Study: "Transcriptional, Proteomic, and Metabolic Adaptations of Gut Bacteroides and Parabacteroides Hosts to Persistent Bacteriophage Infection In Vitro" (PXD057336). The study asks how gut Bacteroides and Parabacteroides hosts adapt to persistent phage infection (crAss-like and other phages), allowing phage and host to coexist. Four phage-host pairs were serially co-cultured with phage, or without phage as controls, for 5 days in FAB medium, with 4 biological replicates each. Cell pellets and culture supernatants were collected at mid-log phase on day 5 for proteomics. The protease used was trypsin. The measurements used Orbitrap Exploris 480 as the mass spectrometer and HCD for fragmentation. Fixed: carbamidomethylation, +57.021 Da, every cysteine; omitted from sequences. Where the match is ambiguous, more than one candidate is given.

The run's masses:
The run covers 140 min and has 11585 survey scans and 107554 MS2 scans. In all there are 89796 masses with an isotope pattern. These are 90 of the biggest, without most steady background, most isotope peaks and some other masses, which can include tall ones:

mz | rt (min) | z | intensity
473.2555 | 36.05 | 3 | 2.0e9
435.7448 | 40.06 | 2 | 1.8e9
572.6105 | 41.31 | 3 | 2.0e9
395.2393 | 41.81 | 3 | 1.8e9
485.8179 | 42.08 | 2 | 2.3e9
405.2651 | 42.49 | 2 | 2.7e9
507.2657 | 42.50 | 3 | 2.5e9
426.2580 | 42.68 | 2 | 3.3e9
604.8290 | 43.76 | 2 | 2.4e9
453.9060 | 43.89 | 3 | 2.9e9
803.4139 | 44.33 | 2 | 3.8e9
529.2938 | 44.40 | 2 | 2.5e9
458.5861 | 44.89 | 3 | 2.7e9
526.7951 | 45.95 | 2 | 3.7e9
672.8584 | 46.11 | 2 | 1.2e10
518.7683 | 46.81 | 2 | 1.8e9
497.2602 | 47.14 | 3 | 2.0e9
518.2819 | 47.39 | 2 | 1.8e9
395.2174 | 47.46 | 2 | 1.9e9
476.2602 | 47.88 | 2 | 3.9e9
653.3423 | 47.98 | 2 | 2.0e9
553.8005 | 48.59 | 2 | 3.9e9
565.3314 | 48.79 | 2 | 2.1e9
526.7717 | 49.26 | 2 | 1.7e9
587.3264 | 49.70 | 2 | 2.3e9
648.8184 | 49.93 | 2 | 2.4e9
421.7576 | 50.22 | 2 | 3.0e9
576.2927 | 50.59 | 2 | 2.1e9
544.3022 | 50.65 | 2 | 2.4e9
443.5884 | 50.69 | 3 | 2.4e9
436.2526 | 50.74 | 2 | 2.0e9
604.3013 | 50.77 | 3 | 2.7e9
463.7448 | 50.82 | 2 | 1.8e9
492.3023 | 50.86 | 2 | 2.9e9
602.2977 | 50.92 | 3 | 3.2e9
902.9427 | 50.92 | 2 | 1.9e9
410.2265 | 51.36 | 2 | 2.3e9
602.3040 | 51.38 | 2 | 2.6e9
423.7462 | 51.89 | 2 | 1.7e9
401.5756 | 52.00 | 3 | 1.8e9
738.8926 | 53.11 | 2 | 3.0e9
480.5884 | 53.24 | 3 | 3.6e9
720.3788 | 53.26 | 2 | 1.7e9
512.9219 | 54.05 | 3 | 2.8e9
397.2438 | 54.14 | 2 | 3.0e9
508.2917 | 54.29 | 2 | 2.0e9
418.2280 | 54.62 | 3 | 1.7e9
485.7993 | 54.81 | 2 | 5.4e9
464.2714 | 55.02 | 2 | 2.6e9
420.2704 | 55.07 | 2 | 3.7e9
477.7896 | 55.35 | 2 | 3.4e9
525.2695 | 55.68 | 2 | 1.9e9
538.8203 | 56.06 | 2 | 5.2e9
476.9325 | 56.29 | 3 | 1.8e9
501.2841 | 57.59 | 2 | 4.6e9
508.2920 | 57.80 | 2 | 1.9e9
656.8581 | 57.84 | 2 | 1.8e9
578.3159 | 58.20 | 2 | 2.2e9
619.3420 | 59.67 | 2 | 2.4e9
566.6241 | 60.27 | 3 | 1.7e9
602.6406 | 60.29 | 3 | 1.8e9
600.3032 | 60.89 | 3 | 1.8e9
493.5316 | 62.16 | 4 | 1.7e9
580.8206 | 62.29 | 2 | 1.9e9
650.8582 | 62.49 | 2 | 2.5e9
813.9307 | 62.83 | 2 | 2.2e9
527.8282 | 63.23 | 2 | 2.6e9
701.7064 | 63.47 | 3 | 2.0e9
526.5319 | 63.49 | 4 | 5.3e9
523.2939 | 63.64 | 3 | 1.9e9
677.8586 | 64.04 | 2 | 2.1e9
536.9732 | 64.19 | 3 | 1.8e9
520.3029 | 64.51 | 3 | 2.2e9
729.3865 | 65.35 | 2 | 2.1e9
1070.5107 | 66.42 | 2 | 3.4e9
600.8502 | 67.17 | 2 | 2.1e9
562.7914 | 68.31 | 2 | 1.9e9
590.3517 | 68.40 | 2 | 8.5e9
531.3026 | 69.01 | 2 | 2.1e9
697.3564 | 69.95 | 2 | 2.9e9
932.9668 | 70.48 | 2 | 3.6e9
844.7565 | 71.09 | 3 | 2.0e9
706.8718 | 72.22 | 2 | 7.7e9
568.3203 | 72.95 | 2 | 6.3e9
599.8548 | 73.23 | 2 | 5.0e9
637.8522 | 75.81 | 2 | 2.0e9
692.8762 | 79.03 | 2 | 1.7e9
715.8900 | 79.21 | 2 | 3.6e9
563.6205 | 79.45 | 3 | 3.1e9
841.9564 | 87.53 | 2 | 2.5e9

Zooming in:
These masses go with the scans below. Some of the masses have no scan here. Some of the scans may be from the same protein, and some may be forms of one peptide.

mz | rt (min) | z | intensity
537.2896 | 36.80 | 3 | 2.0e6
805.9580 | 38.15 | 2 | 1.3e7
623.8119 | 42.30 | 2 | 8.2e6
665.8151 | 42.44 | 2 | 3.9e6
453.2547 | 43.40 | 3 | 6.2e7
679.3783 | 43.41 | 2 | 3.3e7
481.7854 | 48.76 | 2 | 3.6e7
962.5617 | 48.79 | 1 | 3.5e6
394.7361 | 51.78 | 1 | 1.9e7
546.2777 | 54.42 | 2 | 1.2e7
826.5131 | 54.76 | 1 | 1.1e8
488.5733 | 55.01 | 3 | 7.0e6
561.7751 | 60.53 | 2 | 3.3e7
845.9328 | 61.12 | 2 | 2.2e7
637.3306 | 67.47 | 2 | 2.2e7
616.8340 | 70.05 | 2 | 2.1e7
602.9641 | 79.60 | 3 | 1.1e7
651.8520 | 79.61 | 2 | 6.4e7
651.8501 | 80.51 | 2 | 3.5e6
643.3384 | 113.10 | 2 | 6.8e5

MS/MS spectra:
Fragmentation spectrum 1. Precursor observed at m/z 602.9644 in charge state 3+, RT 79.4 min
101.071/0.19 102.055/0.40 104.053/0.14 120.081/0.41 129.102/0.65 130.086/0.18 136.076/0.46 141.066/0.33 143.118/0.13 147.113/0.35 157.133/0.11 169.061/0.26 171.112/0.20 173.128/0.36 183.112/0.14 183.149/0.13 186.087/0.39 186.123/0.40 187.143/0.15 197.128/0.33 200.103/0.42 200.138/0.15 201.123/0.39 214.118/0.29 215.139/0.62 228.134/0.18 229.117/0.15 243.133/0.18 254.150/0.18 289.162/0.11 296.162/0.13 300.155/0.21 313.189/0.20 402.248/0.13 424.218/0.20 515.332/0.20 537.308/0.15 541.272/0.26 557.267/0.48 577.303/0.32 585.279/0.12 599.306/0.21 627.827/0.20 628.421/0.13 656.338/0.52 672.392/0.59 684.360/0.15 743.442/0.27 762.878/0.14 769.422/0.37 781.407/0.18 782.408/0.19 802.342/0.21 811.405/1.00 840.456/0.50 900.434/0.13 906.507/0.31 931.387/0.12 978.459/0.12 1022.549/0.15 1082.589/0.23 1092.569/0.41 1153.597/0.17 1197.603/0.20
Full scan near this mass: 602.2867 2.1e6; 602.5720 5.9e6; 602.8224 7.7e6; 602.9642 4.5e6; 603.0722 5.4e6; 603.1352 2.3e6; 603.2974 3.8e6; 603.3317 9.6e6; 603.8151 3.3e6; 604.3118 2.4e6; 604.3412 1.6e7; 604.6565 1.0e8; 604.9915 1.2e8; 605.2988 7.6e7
Peak annotations:
147.11 → y1+ +K
802.34 → y6+
931.39 → y7+ +E
762.88 → y12++
811.41 → y13++ +P
541.27 → y13+++
186.09 → b2+ +AN
129.10 → y1-H2O+
130.09 → y1-NH3+
169.06 → b2-NH3+
102.06 → E immonium
104.05 → M immonium
120.08 → F immonium
Possible peptides:
  ANPIRPNIEFDDFMK	high
Source protein: Methionine--tRNA ligase (metG, A0AAQ0RR38, Bacteroides intestinalis)
Another precursor seems to contribute: ELAQILKEDPTTDIAIVGHTDK, charge 4, m/z 602.57; its peaks: b2+ 243.13, y5+ 557.27, y6+ 656.34, y7+ 769.42, y8+ 840.46

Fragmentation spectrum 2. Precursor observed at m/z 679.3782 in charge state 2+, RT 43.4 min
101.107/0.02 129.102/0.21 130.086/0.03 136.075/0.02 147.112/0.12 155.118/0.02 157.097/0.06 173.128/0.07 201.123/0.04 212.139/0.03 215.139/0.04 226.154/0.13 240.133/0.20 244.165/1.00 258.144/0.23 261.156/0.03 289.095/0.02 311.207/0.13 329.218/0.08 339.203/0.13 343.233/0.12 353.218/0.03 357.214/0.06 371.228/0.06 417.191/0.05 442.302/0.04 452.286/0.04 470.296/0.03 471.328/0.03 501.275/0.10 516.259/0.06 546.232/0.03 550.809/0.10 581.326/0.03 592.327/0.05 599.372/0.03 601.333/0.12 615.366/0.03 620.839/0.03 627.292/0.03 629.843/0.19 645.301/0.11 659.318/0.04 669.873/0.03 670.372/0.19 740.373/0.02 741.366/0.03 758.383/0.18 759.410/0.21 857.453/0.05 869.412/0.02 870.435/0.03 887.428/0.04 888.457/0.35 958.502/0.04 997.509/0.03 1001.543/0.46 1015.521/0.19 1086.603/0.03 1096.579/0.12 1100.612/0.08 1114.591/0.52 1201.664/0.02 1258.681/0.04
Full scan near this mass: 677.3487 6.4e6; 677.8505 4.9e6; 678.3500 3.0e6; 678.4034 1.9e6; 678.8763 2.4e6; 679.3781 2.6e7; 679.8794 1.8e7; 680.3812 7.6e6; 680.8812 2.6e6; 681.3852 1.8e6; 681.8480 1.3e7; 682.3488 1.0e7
Peak annotations:
147.11 → y1+ +K
244.17 → y2+ +P
343.23 → y3+ +V
471.33 → y4+ +K
759.41 → y6+ +CQ
888.46 → y7+ +E
1001.54 → y8+ +L
501.28 → y8++
1100.61 → y9+ +V
550.81 → y9++
1201.66 → y10+ +T
601.33 → y10++
1258.68 → y11+ +G
629.84 → y11++
157.10 → b2+ +VG
258.14 → b3+ +T
357.21 → b4+ +V
470.30 → b5+ +L
887.43 → b8+ +ECQ
1015.52 → b9+ +K
1114.59 → b10+ +V
130.09 → y1-NH3+
226.15 → y2-H2O+
592.33 → y10-H2O++
620.84 → y11-H2O++
240.13 → b3-H2O+
339.20 → b4-H2O+
452.29 → b5-H2O+
581.33 → b6-H2O+
741.37 → b7-H2O+
869.41 → b8-H2O+
997.51 → b9-H2O+
1096.58 → b10-H2O+
129.10 → a2+
329.22 → a4+
442.30 → a5+
1086.60 → a10+
670.37 → p-H2O++
173.13 → int(TV-CO)
201.12 → int(TV)
289.10 → int(CQ)
371.23 → int(GTVL)
417.19 → int(CQK)
516.26 → int(CQKV)
546.23 → int(ECQK)
101.11 → K immonium
Possible peptides:
  VGTVLECQKVPK	very high
Source protein: Methionine--tRNA ligase (metG, A0AAQ0RR38, Bacteroides intestinalis)

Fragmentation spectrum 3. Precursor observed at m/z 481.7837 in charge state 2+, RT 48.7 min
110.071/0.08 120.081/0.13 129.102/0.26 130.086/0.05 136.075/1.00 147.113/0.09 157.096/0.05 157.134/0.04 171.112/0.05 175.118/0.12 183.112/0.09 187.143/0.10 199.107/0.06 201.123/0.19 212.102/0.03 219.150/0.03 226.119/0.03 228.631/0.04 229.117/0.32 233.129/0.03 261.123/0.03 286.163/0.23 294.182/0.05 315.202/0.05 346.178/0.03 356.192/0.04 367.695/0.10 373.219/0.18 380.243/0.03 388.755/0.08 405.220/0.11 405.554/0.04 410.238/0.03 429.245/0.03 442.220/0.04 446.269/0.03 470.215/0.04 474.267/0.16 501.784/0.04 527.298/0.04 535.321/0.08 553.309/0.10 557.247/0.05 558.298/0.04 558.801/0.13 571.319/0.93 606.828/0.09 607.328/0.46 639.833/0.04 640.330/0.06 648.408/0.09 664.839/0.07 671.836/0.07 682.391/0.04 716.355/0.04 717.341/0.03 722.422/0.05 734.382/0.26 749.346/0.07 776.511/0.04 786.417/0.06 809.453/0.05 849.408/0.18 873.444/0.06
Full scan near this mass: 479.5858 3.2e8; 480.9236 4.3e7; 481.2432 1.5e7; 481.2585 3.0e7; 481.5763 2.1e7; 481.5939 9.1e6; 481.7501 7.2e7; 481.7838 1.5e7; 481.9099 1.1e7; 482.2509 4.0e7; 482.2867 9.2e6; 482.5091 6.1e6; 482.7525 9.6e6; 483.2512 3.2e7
Peak annotations:
147.11 → y1+ +K
294.18 → y2+ +F
535.32 → y4+ +LQ
648.41 → y5+ +L
388.76 → y6++ +K
446.27 → y7++ +D
129.10 → y1-H2O+
130.09 → y1-NH3+
380.24 → y6-NH3++
410.24 → b4-H2O+
120.08 → F immonium
Possible peptides:
  ADKLLQFK	high
Source protein: Methionine--tRNA ligase (metG, A0AAQ0RR38, Bacteroides intestinalis)
Another precursor seems to contribute: LDYPTPTR, charge 2, m/z 481.75; its peaks: y1+ 175.12, b2+ 229.12, y3+ 373.22, y4+ 474.27, y5+ 571.32, y6+ 734.38, y7+ 849.41

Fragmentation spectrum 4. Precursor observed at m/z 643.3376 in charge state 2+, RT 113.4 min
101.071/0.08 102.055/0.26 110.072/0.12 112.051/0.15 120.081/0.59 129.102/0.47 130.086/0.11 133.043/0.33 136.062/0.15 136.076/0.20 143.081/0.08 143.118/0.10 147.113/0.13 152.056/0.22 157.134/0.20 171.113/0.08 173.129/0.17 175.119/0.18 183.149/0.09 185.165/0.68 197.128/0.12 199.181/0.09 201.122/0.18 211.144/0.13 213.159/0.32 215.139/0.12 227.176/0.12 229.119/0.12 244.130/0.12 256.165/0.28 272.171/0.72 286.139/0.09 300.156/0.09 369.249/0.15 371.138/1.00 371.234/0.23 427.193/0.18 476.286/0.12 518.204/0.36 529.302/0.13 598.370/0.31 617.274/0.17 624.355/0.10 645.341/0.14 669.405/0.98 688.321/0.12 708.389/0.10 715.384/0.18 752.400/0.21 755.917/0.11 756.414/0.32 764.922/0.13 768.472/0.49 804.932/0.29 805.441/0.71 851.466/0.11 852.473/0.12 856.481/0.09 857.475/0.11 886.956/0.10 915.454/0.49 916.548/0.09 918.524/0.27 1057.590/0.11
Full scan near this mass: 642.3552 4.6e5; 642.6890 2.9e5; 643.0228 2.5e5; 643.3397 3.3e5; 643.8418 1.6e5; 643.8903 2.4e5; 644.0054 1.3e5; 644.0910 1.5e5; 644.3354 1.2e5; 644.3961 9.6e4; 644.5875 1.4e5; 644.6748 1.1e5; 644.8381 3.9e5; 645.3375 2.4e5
Peak annotations:
175.12 → y1+ +R
272.17 → y2+ +P
371.23 → y3+ +V
598.37 → y5+ +NL
669.41 → y6+ +A
768.47 → y7+ +V
371.14 → b3+ +(-17.03)-QVC
518.20 → b4+ +F
617.27 → b5+ +V
688.32 → b6+ +A
915.45 → b8+ +NL
101.07 → Q immonium
120.08 → F immonium
133.04 → C(cam) immonium
Possible peptides:
  (-17.03)-QVCFVANLVPR	very high
Source protein: Methionine--tRNA ligase (metG, A0AAQ0RR38, Bacteroides intestinalis)
Another precursor seems to contribute: AALILPFLDVSK, charge 2, m/z 643.89; its peaks: b2+ 143.08, y1+ 147.11, b3+ 256.17, b4+ 369.25, y6+ 708.39, y7+ 805.44, y8+ 918.52

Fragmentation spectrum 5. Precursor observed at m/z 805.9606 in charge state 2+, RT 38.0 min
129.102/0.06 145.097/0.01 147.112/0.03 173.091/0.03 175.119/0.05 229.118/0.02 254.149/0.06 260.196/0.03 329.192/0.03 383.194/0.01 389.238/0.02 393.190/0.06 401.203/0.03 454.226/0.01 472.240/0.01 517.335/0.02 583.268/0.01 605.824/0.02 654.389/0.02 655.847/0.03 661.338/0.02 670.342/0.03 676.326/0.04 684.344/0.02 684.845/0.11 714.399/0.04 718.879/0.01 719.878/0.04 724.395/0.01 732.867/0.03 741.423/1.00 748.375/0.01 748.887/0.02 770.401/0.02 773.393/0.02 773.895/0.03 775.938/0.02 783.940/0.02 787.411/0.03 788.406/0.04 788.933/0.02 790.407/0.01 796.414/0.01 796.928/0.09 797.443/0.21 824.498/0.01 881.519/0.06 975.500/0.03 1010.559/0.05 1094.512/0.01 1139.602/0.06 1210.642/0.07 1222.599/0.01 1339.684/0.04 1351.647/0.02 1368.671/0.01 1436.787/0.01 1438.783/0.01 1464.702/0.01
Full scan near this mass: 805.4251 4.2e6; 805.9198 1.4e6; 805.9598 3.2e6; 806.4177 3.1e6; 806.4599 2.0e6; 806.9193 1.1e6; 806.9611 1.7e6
Peak annotations:
175.12 → y1+ +R
790.41 → y7+
975.50 → y9+ +GQ
1436.79 → b14+
773.39 → y7-NH3+
129.10 → a2+
797.44 → p-NH3++
Possible peptides:
  VGLPLRGQSTKNNAR	low
Source protein: Small ribosomal subunit protein uS13 (rpsM, A6LEG8, Parabacteroides distasonis), if the peptide is right

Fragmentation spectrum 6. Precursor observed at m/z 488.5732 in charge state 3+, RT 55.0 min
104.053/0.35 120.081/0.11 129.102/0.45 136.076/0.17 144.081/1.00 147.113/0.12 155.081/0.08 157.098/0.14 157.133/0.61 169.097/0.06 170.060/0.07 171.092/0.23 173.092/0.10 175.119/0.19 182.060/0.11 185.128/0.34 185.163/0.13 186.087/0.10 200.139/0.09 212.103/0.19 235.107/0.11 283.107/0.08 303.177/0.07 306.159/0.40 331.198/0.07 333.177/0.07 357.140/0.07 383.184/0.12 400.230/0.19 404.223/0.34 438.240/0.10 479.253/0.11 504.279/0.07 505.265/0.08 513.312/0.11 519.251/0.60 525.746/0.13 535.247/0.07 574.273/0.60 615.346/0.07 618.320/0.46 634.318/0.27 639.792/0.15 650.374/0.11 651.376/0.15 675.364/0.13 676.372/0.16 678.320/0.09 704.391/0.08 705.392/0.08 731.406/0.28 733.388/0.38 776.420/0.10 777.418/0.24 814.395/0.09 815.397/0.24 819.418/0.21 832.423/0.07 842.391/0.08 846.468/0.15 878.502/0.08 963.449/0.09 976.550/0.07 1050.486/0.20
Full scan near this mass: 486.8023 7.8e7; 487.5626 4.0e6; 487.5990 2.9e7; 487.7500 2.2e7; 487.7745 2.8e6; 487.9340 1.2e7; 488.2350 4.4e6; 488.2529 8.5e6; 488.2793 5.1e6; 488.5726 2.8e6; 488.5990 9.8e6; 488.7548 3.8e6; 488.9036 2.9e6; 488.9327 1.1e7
Peak annotations:
175.12 → y1+ +R
306.16 → y2+ +M
678.32 → y5+ +EKD
963.45 → y8+ +GDI
1050.49 → y9+ +S
525.75 → y9++
574.27 → y10++ +P
383.18 → y10+++
639.79 → y11++ +M
185.13 → b2+ +AI
157.13 → a2+
357.14 → int(PSGD)
104.05 → M immonium
Possible peptides:
  AIMPSGDIEKDMR isolated at M+1	very high
Source protein: Acyltransferase (DWX27_17325, A0A3E4KUA5, Bacteroides intestinalis)

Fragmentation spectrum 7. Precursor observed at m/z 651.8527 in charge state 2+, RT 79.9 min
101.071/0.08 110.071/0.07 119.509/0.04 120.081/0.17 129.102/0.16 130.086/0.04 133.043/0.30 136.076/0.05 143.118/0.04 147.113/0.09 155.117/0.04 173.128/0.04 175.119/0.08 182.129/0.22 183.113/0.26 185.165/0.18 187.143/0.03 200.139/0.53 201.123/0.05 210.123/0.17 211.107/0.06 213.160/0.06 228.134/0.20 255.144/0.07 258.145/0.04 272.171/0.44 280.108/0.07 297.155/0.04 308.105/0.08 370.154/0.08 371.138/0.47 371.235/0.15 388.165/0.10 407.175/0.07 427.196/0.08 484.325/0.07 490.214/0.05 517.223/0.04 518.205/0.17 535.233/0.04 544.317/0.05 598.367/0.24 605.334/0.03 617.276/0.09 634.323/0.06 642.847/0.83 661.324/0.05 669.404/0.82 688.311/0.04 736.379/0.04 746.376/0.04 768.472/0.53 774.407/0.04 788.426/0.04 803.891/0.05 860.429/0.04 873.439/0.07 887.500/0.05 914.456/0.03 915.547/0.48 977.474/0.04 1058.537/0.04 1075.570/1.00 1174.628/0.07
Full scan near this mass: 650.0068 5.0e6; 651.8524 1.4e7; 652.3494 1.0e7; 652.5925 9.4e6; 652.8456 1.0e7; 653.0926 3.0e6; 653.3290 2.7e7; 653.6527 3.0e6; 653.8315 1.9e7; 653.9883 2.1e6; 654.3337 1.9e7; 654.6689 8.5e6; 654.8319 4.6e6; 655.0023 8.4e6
Compared with scan 4, the neutral mass is about 17.03 Da heavier. Shared peaks include scan 4's y1+, y2+, y5+, y6+ and y7+. Shifted by that mass: scan 4's b3+ to 388.17, b4+ to 535.23.
Peak annotations:
175.12 → y1+ +R
272.17 → y2+ +P
484.33 → y4+ +LV
598.37 → y5+ +N
669.40 → y6+ +A
768.47 → y7+ +V
915.55 → y8+ +F
1075.57 → y9+ +C
228.13 → b2+ +QV
388.17 → b3+ +C
535.23 → b4+ +F
255.14 → y2-NH3+
1058.54 → y9-NH3+
210.12 → b2-H2O+
211.11 → b2-NH3+
370.15 → b3-H2O+
371.14 → b3-NH3+
517.22 → b4-H2O+
518.21 → b4-NH3+
617.28 → b5-NH3+
688.31 → b6-NH3+
914.46 → b8-H2O+
101.07 → a1+
200.14 → a2+
642.85 → p-H2O++
185.17 → int(LV-CO)
213.16 → int(LV)
308.11 → int(CF)
407.18 → int(VCF)
120.08 → F immonium
133.04 → C(cam) immonium
Possible peptides:
  QVCFVANLVPR	very high
Source protein: Methionine--tRNA ligase (metG, A0AAQ0RR38, Bacteroides intestinalis)

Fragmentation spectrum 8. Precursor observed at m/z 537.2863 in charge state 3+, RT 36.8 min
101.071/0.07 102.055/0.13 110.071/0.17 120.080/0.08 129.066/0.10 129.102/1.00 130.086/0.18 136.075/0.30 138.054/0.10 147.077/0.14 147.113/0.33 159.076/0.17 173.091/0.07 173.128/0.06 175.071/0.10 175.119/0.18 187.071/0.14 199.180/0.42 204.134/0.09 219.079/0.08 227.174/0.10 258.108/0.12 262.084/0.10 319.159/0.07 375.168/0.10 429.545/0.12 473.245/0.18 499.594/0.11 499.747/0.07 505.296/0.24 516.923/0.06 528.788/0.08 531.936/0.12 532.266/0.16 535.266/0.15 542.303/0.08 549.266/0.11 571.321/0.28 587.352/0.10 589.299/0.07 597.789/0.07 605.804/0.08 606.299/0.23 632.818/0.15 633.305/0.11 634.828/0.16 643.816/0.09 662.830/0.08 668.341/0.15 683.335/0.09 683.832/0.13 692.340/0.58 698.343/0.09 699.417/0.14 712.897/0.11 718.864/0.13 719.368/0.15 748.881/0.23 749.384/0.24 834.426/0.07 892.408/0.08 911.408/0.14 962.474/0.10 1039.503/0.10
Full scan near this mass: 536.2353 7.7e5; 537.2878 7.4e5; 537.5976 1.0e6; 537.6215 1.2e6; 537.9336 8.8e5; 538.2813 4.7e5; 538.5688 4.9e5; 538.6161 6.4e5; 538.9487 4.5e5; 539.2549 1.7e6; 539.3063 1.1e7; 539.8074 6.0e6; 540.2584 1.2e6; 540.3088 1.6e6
Peak annotations:
147.11 → y1+ +K
911.41 → y8+
1039.50 → y9+ +K
634.83 → y11++ +TK
692.34 → y12++ +D
748.88 → y13++ +L
499.59 → y13+++
227.17 → b2+ +LL
129.10 → y1-H2O+
130.09 → y1-NH3+
147.08 → y2-NH3++
683.34 → y12-H2O++
683.83 → y12-NH3++
199.18 → a2+
102.06 → E immonium
136.08 → Y immonium
749.38 → y13++ isotope
Possible peptides:
  LLDTKKANEEASYK	high
Source protein: Methionine--tRNA ligase (metG, A0AAQ0RR38, Bacteroides intestinalis)

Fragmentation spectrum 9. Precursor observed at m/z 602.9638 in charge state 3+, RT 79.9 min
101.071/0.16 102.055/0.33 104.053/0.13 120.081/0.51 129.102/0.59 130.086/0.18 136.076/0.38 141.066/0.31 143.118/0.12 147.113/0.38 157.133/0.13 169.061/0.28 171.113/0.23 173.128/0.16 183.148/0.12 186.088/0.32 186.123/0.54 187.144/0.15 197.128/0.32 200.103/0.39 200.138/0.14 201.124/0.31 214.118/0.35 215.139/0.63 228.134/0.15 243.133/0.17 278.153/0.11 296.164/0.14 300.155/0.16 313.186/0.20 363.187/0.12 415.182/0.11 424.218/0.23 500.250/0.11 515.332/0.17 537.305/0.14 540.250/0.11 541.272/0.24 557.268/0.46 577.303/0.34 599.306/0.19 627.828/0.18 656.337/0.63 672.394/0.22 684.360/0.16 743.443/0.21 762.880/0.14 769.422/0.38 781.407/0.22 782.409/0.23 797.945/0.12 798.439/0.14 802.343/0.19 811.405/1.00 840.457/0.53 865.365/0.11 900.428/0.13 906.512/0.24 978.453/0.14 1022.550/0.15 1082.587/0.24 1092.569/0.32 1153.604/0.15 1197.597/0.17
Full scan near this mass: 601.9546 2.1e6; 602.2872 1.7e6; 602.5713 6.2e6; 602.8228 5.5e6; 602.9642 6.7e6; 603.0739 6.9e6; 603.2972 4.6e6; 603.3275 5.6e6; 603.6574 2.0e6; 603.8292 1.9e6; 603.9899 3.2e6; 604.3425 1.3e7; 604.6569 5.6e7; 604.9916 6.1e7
The same precursor as scan 1 and at about the same time. Recurring here: scan 1's b2+, y1+, y6+, y12++, y13++ and y13+++.
Peak annotations:
147.11 → y1+ +K
278.15 → y2+ +M
540.25 → y4+ +DF
802.34 → y6+ +FD
762.88 → y12++
811.41 → y13++ +P
541.27 → y13+++
186.09 → b2+ +AN
129.10 → y1-H2O+
130.09 → y1-NH3+
169.06 → b2-NH3+
102.06 → E immonium
104.05 → M immonium
120.08 → F immonium
Possible peptides:
  ANPIRPNIEFDDFMK	high
Source protein: Methionine--tRNA ligase (metG, A0AAQ0RR38, Bacteroides intestinalis)
Another precursor seems to contribute: ELAQILKEDPTTDIAIVGHTDK, charge 4, m/z 602.57; its peaks: b2+ 243.13, y3+ 363.19, y4+ 500.25, y5+ 557.27, y6+ 656.34, y7+ 769.42, y8+ 840.46

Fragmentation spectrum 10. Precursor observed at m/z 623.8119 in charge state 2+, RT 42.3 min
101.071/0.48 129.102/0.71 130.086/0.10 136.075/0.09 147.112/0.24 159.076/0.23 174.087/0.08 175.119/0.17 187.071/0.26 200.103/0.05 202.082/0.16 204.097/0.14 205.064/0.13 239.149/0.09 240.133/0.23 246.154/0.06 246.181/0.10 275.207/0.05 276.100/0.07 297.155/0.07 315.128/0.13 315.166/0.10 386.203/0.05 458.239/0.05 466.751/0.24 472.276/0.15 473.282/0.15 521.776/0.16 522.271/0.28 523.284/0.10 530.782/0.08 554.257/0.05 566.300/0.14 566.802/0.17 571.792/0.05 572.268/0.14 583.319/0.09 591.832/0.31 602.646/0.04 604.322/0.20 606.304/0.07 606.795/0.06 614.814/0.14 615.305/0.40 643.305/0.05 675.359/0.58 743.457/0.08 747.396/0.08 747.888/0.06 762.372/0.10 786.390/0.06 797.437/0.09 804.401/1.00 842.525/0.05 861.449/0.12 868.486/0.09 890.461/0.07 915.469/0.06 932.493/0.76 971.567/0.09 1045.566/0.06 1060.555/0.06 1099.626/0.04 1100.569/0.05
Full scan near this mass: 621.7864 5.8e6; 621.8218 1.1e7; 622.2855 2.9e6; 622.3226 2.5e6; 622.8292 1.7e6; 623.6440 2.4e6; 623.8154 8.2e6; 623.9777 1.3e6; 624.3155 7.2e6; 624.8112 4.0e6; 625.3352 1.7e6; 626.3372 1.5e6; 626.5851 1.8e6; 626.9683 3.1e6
Peak annotations:
175.12 → y1+ +R
246.15 → y2+ +A
473.28 → y4+ +NL
604.32 → y5+ +M
675.36 → y6+ +A
804.40 → y7+ +E
932.49 → y8+ +K
466.75 → y8++
1060.56 → y9+ +Q
530.78 → y9++
566.30 → y10++ +A
187.07 → b2+ +DA
315.13 → b3+ +Q
572.27 → b5+ +KE
643.31 → b6+ +A
786.39 → y7-H2O+
915.47 → y8-NH3+
458.24 → y8-NH3++
521.78 → y9-H2O++
522.27 → y9-NH3++
554.26 → b5-H2O+
159.08 → a2+
615.31 → p-NH3++
200.10 → int(AQ)
386.20 → int(QKE)
101.07 → Q immonium
566.80 → y10++ isotope
Possible peptides:
  DAQKEAMNLAR	very high
Source protein: Methionine--tRNA ligase (metG, A0AAQ0RR38, Bacteroides intestinalis)
Another precursor seems to contribute: M(+15.99)GAEVFHALKK, charge 2, m/z 623.83; its peaks: y1+ 147.11, b2+ 205.06, y2+ 275.21, b3+ 276.10, y6+ 743.46, y7+ 842.53, y8+ 971.57, y10+ 1099.63

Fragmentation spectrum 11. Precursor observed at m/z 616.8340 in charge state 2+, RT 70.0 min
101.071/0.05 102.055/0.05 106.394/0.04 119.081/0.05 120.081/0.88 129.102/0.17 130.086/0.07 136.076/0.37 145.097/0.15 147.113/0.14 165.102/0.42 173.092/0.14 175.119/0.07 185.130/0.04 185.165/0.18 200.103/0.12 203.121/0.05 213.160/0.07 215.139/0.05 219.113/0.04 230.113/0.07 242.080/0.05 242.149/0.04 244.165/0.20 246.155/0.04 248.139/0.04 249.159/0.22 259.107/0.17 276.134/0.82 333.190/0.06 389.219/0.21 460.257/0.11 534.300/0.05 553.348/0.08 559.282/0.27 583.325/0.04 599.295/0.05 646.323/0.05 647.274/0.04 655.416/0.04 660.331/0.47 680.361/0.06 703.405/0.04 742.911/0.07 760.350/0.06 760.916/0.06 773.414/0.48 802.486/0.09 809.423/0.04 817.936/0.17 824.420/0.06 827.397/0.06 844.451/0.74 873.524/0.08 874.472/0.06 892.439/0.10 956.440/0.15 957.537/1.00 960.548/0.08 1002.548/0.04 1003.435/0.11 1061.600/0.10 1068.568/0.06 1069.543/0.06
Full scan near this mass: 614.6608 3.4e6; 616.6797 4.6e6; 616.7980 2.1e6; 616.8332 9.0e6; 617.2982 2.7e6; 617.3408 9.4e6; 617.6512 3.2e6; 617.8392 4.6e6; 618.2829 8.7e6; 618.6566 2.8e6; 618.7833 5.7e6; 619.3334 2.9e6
Peak annotations:
175.12 → y1+ +R
333.19 → y3+ +GT
559.28 → y5+ +PE
660.33 → y6+ +T
773.41 → y7+ +I
844.45 → y8+ +A
957.54 → y9+ +L
276.13 → b2+ +FQ
389.22 → b3+ +L
460.26 → b4+ +A
1068.57 → y10-NH3+
534.30 → y10-H2O++
259.11 → b2-NH3+
248.14 → a2+
185.13 → int(LA)
215.14 → int(IT)
242.15 → int(QL)
101.07 → Q immonium
102.06 → E immonium
120.08 → F immonium
Possible peptides:
  FQLAITPEGTR	very high
Source protein: Acyltransferase (DWX27_17325, A0A3E4KUA5, Bacteroides intestinalis)
Another precursor seems to contribute: TATSAFLQGIPK, charge 2, m/z 617.34; its peaks: y1+ 147.11, b2+ 173.09, y2+ 244.17, y6+ 655.42, y7+ 802.49, y8+ 873.52, y9+ 960.55, y10+ 1061.60

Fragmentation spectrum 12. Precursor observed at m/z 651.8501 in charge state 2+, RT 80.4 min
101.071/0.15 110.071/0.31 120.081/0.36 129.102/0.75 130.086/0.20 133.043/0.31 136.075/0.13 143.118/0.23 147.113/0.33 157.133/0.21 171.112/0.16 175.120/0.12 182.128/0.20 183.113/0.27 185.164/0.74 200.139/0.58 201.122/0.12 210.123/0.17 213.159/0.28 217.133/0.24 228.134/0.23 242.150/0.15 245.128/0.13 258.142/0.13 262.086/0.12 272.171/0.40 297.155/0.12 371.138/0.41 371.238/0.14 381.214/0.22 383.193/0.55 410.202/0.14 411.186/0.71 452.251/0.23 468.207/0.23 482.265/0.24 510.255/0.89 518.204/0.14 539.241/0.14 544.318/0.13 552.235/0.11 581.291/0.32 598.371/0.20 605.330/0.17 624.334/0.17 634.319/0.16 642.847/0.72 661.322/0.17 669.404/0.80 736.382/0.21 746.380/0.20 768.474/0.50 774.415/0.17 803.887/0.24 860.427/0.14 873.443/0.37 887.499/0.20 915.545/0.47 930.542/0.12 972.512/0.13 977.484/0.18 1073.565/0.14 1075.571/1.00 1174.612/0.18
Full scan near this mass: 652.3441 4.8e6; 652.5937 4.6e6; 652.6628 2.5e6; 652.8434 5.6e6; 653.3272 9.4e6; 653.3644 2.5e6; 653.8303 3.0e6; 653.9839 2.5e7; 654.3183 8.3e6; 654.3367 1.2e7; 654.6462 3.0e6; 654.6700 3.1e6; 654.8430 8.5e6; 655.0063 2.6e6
The same precursor as scan 7 and at about the same time. The peaks in common include scan 7's b2+, y1+, y2+, y5+, y6+, y7+, y8+ and y9+.
Peak annotations:
175.12 → y1+ +R
272.17 → y2+ +P
371.24 → y3+ +V
598.37 → y5+ +NL
669.40 → y6+ +A
768.47 → y7+ +V
915.55 → y8+ +F
1075.57 → y9+ +C
228.13 → b2+ +QV
210.12 → b2-H2O+
371.14 → b3-NH3+
518.20 → b4-NH3+
101.07 → a1+
200.14 → a2+
642.85 → p-H2O++
120.08 → F immonium
133.04 → C(cam) immonium
Possible peptides:
  QVCFVANLVPR	very high
Source protein: Methionine--tRNA ligase (metG, A0AAQ0RR38, Bacteroides intestinalis)
Another precursor seems to contribute: VLNDKFGILDGLM(+15.99)TTVHSTTATQK, charge 4, m/z 652.34; its peaks: y1+ 147.11, b2+ 213.16, y7+ 736.38, b7+ 774.42, y8+ 873.44, b8+ 887.50, y9+ 972.51, y10+ 1073.57, y11+ 1174.61

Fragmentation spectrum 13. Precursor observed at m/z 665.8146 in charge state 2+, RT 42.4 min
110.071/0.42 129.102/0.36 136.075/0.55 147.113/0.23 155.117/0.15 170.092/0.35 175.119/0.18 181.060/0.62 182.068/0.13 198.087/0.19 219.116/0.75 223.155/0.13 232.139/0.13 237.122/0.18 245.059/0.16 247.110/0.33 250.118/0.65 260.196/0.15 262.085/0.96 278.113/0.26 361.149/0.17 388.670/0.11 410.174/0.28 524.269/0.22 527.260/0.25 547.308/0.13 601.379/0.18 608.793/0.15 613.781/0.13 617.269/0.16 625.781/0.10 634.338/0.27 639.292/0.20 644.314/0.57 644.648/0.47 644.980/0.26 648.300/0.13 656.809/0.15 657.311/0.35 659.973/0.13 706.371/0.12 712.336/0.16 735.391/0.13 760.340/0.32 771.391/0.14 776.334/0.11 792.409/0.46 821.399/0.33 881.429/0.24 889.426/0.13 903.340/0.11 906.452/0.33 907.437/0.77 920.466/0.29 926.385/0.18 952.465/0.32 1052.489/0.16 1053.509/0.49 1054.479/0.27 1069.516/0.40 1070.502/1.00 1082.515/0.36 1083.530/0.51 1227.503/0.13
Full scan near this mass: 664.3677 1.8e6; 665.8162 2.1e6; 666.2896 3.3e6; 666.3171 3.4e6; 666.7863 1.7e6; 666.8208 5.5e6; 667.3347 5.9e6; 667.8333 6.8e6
Peak annotations:
147.11 → y1+ +K
260.20 → y2+ +L
547.31 → y5+ +GTE
634.34 → y6+ +S
735.39 → y7+ +T
792.41 → y8+ +G
906.45 → y9+ +N
1069.52 → y10+ +Y
608.79 → y11++ +F
129.10 → y1-H2O+
889.43 → y9-NH3+
1052.49 → y10-NH3+
656.81 → p-H2O++
136.08 → Y immonium
Possible peptides:
  NFYNGTSGTELK	very high
Source protein: 3-phosphoglycerate dehydrogenase (B5F32_19360, A0A1Y4I507, Parabacteroides distasonis)

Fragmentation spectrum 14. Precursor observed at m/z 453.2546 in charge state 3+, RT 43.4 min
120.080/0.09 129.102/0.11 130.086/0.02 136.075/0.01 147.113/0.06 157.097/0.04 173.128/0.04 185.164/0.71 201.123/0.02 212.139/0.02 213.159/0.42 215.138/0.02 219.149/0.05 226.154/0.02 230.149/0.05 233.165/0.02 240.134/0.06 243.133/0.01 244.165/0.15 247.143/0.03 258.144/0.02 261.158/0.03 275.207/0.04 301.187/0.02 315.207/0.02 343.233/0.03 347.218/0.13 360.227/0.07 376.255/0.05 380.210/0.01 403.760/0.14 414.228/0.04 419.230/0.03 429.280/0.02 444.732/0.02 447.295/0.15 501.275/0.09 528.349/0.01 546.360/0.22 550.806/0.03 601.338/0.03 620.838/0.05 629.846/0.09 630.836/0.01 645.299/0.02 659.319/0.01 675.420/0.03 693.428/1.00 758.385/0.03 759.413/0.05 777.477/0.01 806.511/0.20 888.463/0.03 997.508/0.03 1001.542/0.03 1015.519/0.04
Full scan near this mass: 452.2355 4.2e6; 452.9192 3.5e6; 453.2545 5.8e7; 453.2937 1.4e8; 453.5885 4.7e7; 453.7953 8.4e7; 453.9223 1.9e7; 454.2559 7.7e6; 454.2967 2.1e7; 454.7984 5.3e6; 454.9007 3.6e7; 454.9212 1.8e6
The same neutral mass as scan 2, in a different charge state and at about the same time. Recurring here: that scan's y3+, y6+, y7+, y8+, y8++, y9++, y10++ and y11++.
Peak annotations:
147.11 → y1+ +K
244.17 → y2+ +P
343.23 → y3+ +V
759.41 → y6+ +CQK
380.21 → y6++
888.46 → y7+ +E
444.73 → y7++
1001.54 → y8+ +L
501.28 → y8++
550.81 → y9++ +V
601.34 → y10++ +T
629.85 → y11++ +G
157.10 → b2+ +VG
258.14 → b3+ +T
1015.52 → b9+
130.09 → y1-NH3+
226.15 → y2-H2O+
620.84 → y11-H2O++
240.13 → b3-H2O+
997.51 → b9-H2O+
129.10 → a2+
230.15 → a3+
Possible peptides:
  VGTVLECQKVPK	very high
Source protein: Methionine--tRNA ligase (metG, A0AAQ0RR38, Bacteroides intestinalis)
Another precursor seems to contribute: VLFVATKK, charge 2, m/z 453.29; its peaks: b2+ 213.16, y2+ 275.21, b3+ 360.23, y3+ 376.26, y4+ 447.30, y5+ 546.36, y6+ 693.43, y7+ 806.51

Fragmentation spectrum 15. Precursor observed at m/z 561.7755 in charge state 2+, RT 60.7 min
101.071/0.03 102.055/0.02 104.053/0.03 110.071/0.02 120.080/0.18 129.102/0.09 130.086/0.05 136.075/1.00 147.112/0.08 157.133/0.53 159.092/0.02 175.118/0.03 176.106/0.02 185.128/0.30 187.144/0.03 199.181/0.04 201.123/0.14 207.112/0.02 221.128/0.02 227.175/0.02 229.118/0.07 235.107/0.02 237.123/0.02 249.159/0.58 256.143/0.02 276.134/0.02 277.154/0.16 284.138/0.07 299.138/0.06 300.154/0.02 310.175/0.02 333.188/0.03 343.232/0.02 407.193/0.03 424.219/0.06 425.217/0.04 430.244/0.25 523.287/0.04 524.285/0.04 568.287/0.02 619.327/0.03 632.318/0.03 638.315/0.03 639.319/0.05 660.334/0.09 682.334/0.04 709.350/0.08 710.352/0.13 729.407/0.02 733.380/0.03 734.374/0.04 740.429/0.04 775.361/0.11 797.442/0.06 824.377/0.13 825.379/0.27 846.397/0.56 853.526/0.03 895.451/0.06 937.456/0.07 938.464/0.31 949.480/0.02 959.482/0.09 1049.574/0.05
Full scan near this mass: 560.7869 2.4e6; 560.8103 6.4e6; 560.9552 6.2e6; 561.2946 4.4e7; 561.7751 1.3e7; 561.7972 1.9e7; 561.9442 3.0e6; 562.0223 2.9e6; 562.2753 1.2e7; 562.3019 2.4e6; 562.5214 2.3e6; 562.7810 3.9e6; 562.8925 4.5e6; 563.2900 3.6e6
Peak annotations:
147.11 → y1+ +K
333.19 → y2+ +W
430.24 → y3+ +P
660.33 → y5+ +TE
775.36 → y6+ +D
846.40 → y7+ +A
959.48 → y8+ +L
277.15 → b2+ +YL
129.10 → y1-H2O+
130.09 → y1-NH3+
249.16 → a2+
256.14 → int(PW-CO)
284.14 → int(PW)
300.15 → int(LAD)
102.06 → E immonium
136.08 → Y immonium
159.09 → W immonium
Possible peptides:
  YLADTEPWK	very high
Source protein: Methionine--tRNA ligase (metG, A0AAQ0RR38, Bacteroides intestinalis)
Another precursor seems to contribute: ALLDADVNYK, charge 2, m/z 561.29; its peaks: b2+ 185.13, y2+ 310.18, y3+ 424.22, y4+ 523.29, y5+ 638.32, y6+ 709.35, y7+ 824.38, y8+ 937.46

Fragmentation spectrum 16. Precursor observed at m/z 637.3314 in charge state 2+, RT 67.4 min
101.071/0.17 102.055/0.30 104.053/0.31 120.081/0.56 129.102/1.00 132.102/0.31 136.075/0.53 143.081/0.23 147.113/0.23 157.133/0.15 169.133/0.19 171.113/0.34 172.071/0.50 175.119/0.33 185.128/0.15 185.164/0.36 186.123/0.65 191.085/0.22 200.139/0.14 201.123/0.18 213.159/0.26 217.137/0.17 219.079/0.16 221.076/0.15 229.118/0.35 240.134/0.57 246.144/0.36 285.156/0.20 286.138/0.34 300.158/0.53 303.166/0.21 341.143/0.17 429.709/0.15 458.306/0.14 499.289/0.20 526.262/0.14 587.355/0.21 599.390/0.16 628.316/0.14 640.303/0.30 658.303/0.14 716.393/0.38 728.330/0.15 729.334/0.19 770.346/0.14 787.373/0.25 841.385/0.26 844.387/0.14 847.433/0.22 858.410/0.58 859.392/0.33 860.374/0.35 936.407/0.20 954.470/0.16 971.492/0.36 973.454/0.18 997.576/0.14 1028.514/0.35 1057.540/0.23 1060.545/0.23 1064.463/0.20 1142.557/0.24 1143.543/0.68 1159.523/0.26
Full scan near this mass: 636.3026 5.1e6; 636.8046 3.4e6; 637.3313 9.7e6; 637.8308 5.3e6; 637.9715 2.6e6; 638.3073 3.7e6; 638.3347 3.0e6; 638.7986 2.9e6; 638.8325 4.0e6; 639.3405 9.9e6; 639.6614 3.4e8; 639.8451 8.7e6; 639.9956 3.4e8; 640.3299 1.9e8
Peak annotations:
132.10 → y1+ +I
246.14 → y2+ +N
303.17 → y3+ +G
186.12 → b2+ +GK
526.26 → b5+ +NPE
640.30 → b6+ +N
787.37 → b7+ +F
858.41 → b8+ +A
429.71 → b8++
971.49 → b9+ +L
1028.51 → b10+ +G
1142.56 → b11+ +N
229.12 → y2-NH3+
285.16 → y3-H2O+
286.14 → y3-NH3+
770.35 → b7-NH3+
841.39 → b8-NH3+
954.47 → b9-NH3+
341.14 → int(NPE)
102.06 → E immonium
120.08 → F immonium
Possible peptides:
  GKNPENFALGNI	very high
Source protein: Acyltransferase (DWX27_17325, A0A3E4KUA5, Bacteroides intestinalis)
Another precursor seems to contribute: ETGRVDYDQMEEVALR, charge 3, m/z 637.63; its peaks: y1+ 175.12, y4+ 458.31, y6+ 716.39, y7+ 847.43, b8+ 936.41, b9+ 1064.46

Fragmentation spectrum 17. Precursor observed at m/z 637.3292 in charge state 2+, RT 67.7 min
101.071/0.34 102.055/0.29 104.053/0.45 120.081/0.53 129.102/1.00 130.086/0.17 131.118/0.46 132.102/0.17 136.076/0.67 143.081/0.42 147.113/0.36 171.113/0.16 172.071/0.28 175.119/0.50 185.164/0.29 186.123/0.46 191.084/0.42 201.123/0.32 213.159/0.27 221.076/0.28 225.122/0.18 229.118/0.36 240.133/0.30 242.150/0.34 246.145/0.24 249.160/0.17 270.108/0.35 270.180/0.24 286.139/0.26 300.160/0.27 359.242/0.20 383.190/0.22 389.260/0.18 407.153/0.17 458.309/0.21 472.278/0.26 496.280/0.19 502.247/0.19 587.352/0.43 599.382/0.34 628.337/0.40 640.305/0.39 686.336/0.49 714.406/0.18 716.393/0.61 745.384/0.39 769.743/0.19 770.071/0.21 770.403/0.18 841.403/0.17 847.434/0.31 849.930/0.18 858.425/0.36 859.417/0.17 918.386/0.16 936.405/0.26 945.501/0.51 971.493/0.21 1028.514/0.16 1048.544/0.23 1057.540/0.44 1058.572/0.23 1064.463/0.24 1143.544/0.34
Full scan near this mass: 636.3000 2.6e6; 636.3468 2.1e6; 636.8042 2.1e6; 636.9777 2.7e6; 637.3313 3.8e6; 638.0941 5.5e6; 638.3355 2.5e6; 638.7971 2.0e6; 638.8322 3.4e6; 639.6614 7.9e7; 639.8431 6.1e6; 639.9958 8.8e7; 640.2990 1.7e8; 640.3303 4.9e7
Same precursor as scan 16 and at about the same time. Shared peaks include that scan's b2+, b6+, b9+, b10+, y1+ and y2+.
Peak annotations:
132.10 → y1+ +I
246.15 → y2+ +N
186.12 → b2+ +GK
640.31 → b6+
971.49 → b9+ +FAL
1028.51 → b10+ +G
229.12 → y2-NH3+
286.14 → y3-NH3+
102.06 → E immonium
120.08 → F immonium
Possible peptides:
  GKNPENFALGNI	very high
Source protein: Acyltransferase (DWX27_17325, A0A3E4KUA5, Bacteroides intestinalis)
Another precursor seems to contribute: ETGRVDYDQMEEVALR, charge 3, m/z 637.63; its peaks: y1+ 175.12, y3+ 359.24, y4+ 458.31, y5+ 587.35, y6+ 716.39, y7+ 847.43, b8+ 936.41, b9+ 1064.46

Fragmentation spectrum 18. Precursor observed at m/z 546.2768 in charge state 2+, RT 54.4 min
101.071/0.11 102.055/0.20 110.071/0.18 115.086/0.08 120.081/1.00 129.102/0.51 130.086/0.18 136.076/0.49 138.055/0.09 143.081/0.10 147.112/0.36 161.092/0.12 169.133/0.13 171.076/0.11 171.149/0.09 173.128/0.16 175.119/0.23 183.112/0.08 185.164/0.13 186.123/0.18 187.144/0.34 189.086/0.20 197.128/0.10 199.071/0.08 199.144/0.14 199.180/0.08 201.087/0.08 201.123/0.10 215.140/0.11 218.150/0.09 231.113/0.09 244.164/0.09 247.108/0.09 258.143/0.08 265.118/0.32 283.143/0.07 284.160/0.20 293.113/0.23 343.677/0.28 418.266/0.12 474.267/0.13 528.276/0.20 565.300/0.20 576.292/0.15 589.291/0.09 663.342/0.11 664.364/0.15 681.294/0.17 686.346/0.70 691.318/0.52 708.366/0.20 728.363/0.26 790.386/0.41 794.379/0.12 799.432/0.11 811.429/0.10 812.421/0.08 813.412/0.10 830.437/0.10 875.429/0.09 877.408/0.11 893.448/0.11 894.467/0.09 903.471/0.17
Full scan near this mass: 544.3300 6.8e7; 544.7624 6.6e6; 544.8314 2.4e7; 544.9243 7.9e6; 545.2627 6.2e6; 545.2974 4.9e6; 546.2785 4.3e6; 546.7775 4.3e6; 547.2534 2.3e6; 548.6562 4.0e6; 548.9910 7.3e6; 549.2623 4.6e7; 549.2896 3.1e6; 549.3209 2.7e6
Peak annotations:
175.12 → y1+ +R
576.29 → y5+
691.32 → y6+ +D
790.39 → y7+ +V
903.47 → y8+ +L
189.09 → b2+ +TS
171.08 → b2-H2O+
284.16 → b3-H2O+
161.09 → a2+
101.07 → Q immonium
Possible peptides:
  TSLVDQMAAR	very high
Source protein: Acyltransferase (DWX27_17325, A0A3E4KUA5, Bacteroides intestinalis)
Another precursor seems to contribute: ESFYM(+15.99)ASLK, charge 2, m/z 546.26; its peaks: y1+ 147.11, y4+ 418.27, y5+ 565.30, y6+ 728.36, y7+ 875.43

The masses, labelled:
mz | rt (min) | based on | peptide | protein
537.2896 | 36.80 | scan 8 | LLDTKKANEEASYK | metG
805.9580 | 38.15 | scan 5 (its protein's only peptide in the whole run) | VGLPLRGQSTKNNAR (only a guess) | rpsM, if the peptide is right (rests on one peptide)
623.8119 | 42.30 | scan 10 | DAQKEAMNLAR | metG
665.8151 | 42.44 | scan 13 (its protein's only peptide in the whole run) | NFYNGTSGTELK | 3-phosphoglycerate dehydrogenase (A0A1Y4I507) (rests on one peptide)
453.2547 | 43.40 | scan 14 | VGTVLECQKVPK | metG
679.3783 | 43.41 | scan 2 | VGTVLECQKVPK | metG
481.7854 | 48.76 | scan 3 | ADKLLQFK | metG
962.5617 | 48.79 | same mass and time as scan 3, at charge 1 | ADKLLQFK | metG
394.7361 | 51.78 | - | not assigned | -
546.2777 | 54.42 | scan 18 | TSLVDQMAAR | Acyltransferase (A0A3E4KUA5)
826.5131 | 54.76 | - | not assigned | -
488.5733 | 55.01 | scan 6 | AIMPSGDIEKDMR isolated at M+1 | Acyltransferase (A0A3E4KUA5)
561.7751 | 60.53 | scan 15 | YLADTEPWK | metG
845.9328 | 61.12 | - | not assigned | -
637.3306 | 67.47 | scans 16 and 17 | GKNPENFALGNI | Acyltransferase (A0A3E4KUA5)
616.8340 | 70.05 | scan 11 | FQLAITPEGTR | Acyltransferase (A0A3E4KUA5)
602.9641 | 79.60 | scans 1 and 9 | ANPIRPNIEFDDFMK | metG
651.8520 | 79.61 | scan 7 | QVCFVANLVPR | metG
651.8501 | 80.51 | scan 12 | QVCFVANLVPR | metG
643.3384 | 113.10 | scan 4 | (-17.03)-QVCFVANLVPR | metG

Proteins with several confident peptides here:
- Scans 1, 2, 3, 4, 7, 8, 9, 10, 12, 14 and 15: 7 peptides of Methionine--tRNA ligase (metG, A0AAQ0RR38, Bacteroides intestinalis). These scans cover residues 444-454, 459-467, 553-581, 586-605 and 632-642 of its 679 residues.
- Scans 6, 11, 16, 17 and 18: 4 peptides of Acyltransferase (DWX27_17325, A0A3E4KUA5, Bacteroides intestinalis). These scans cover residues 86-95, 102-112, 150-162 and 173-184 of its 184 residues.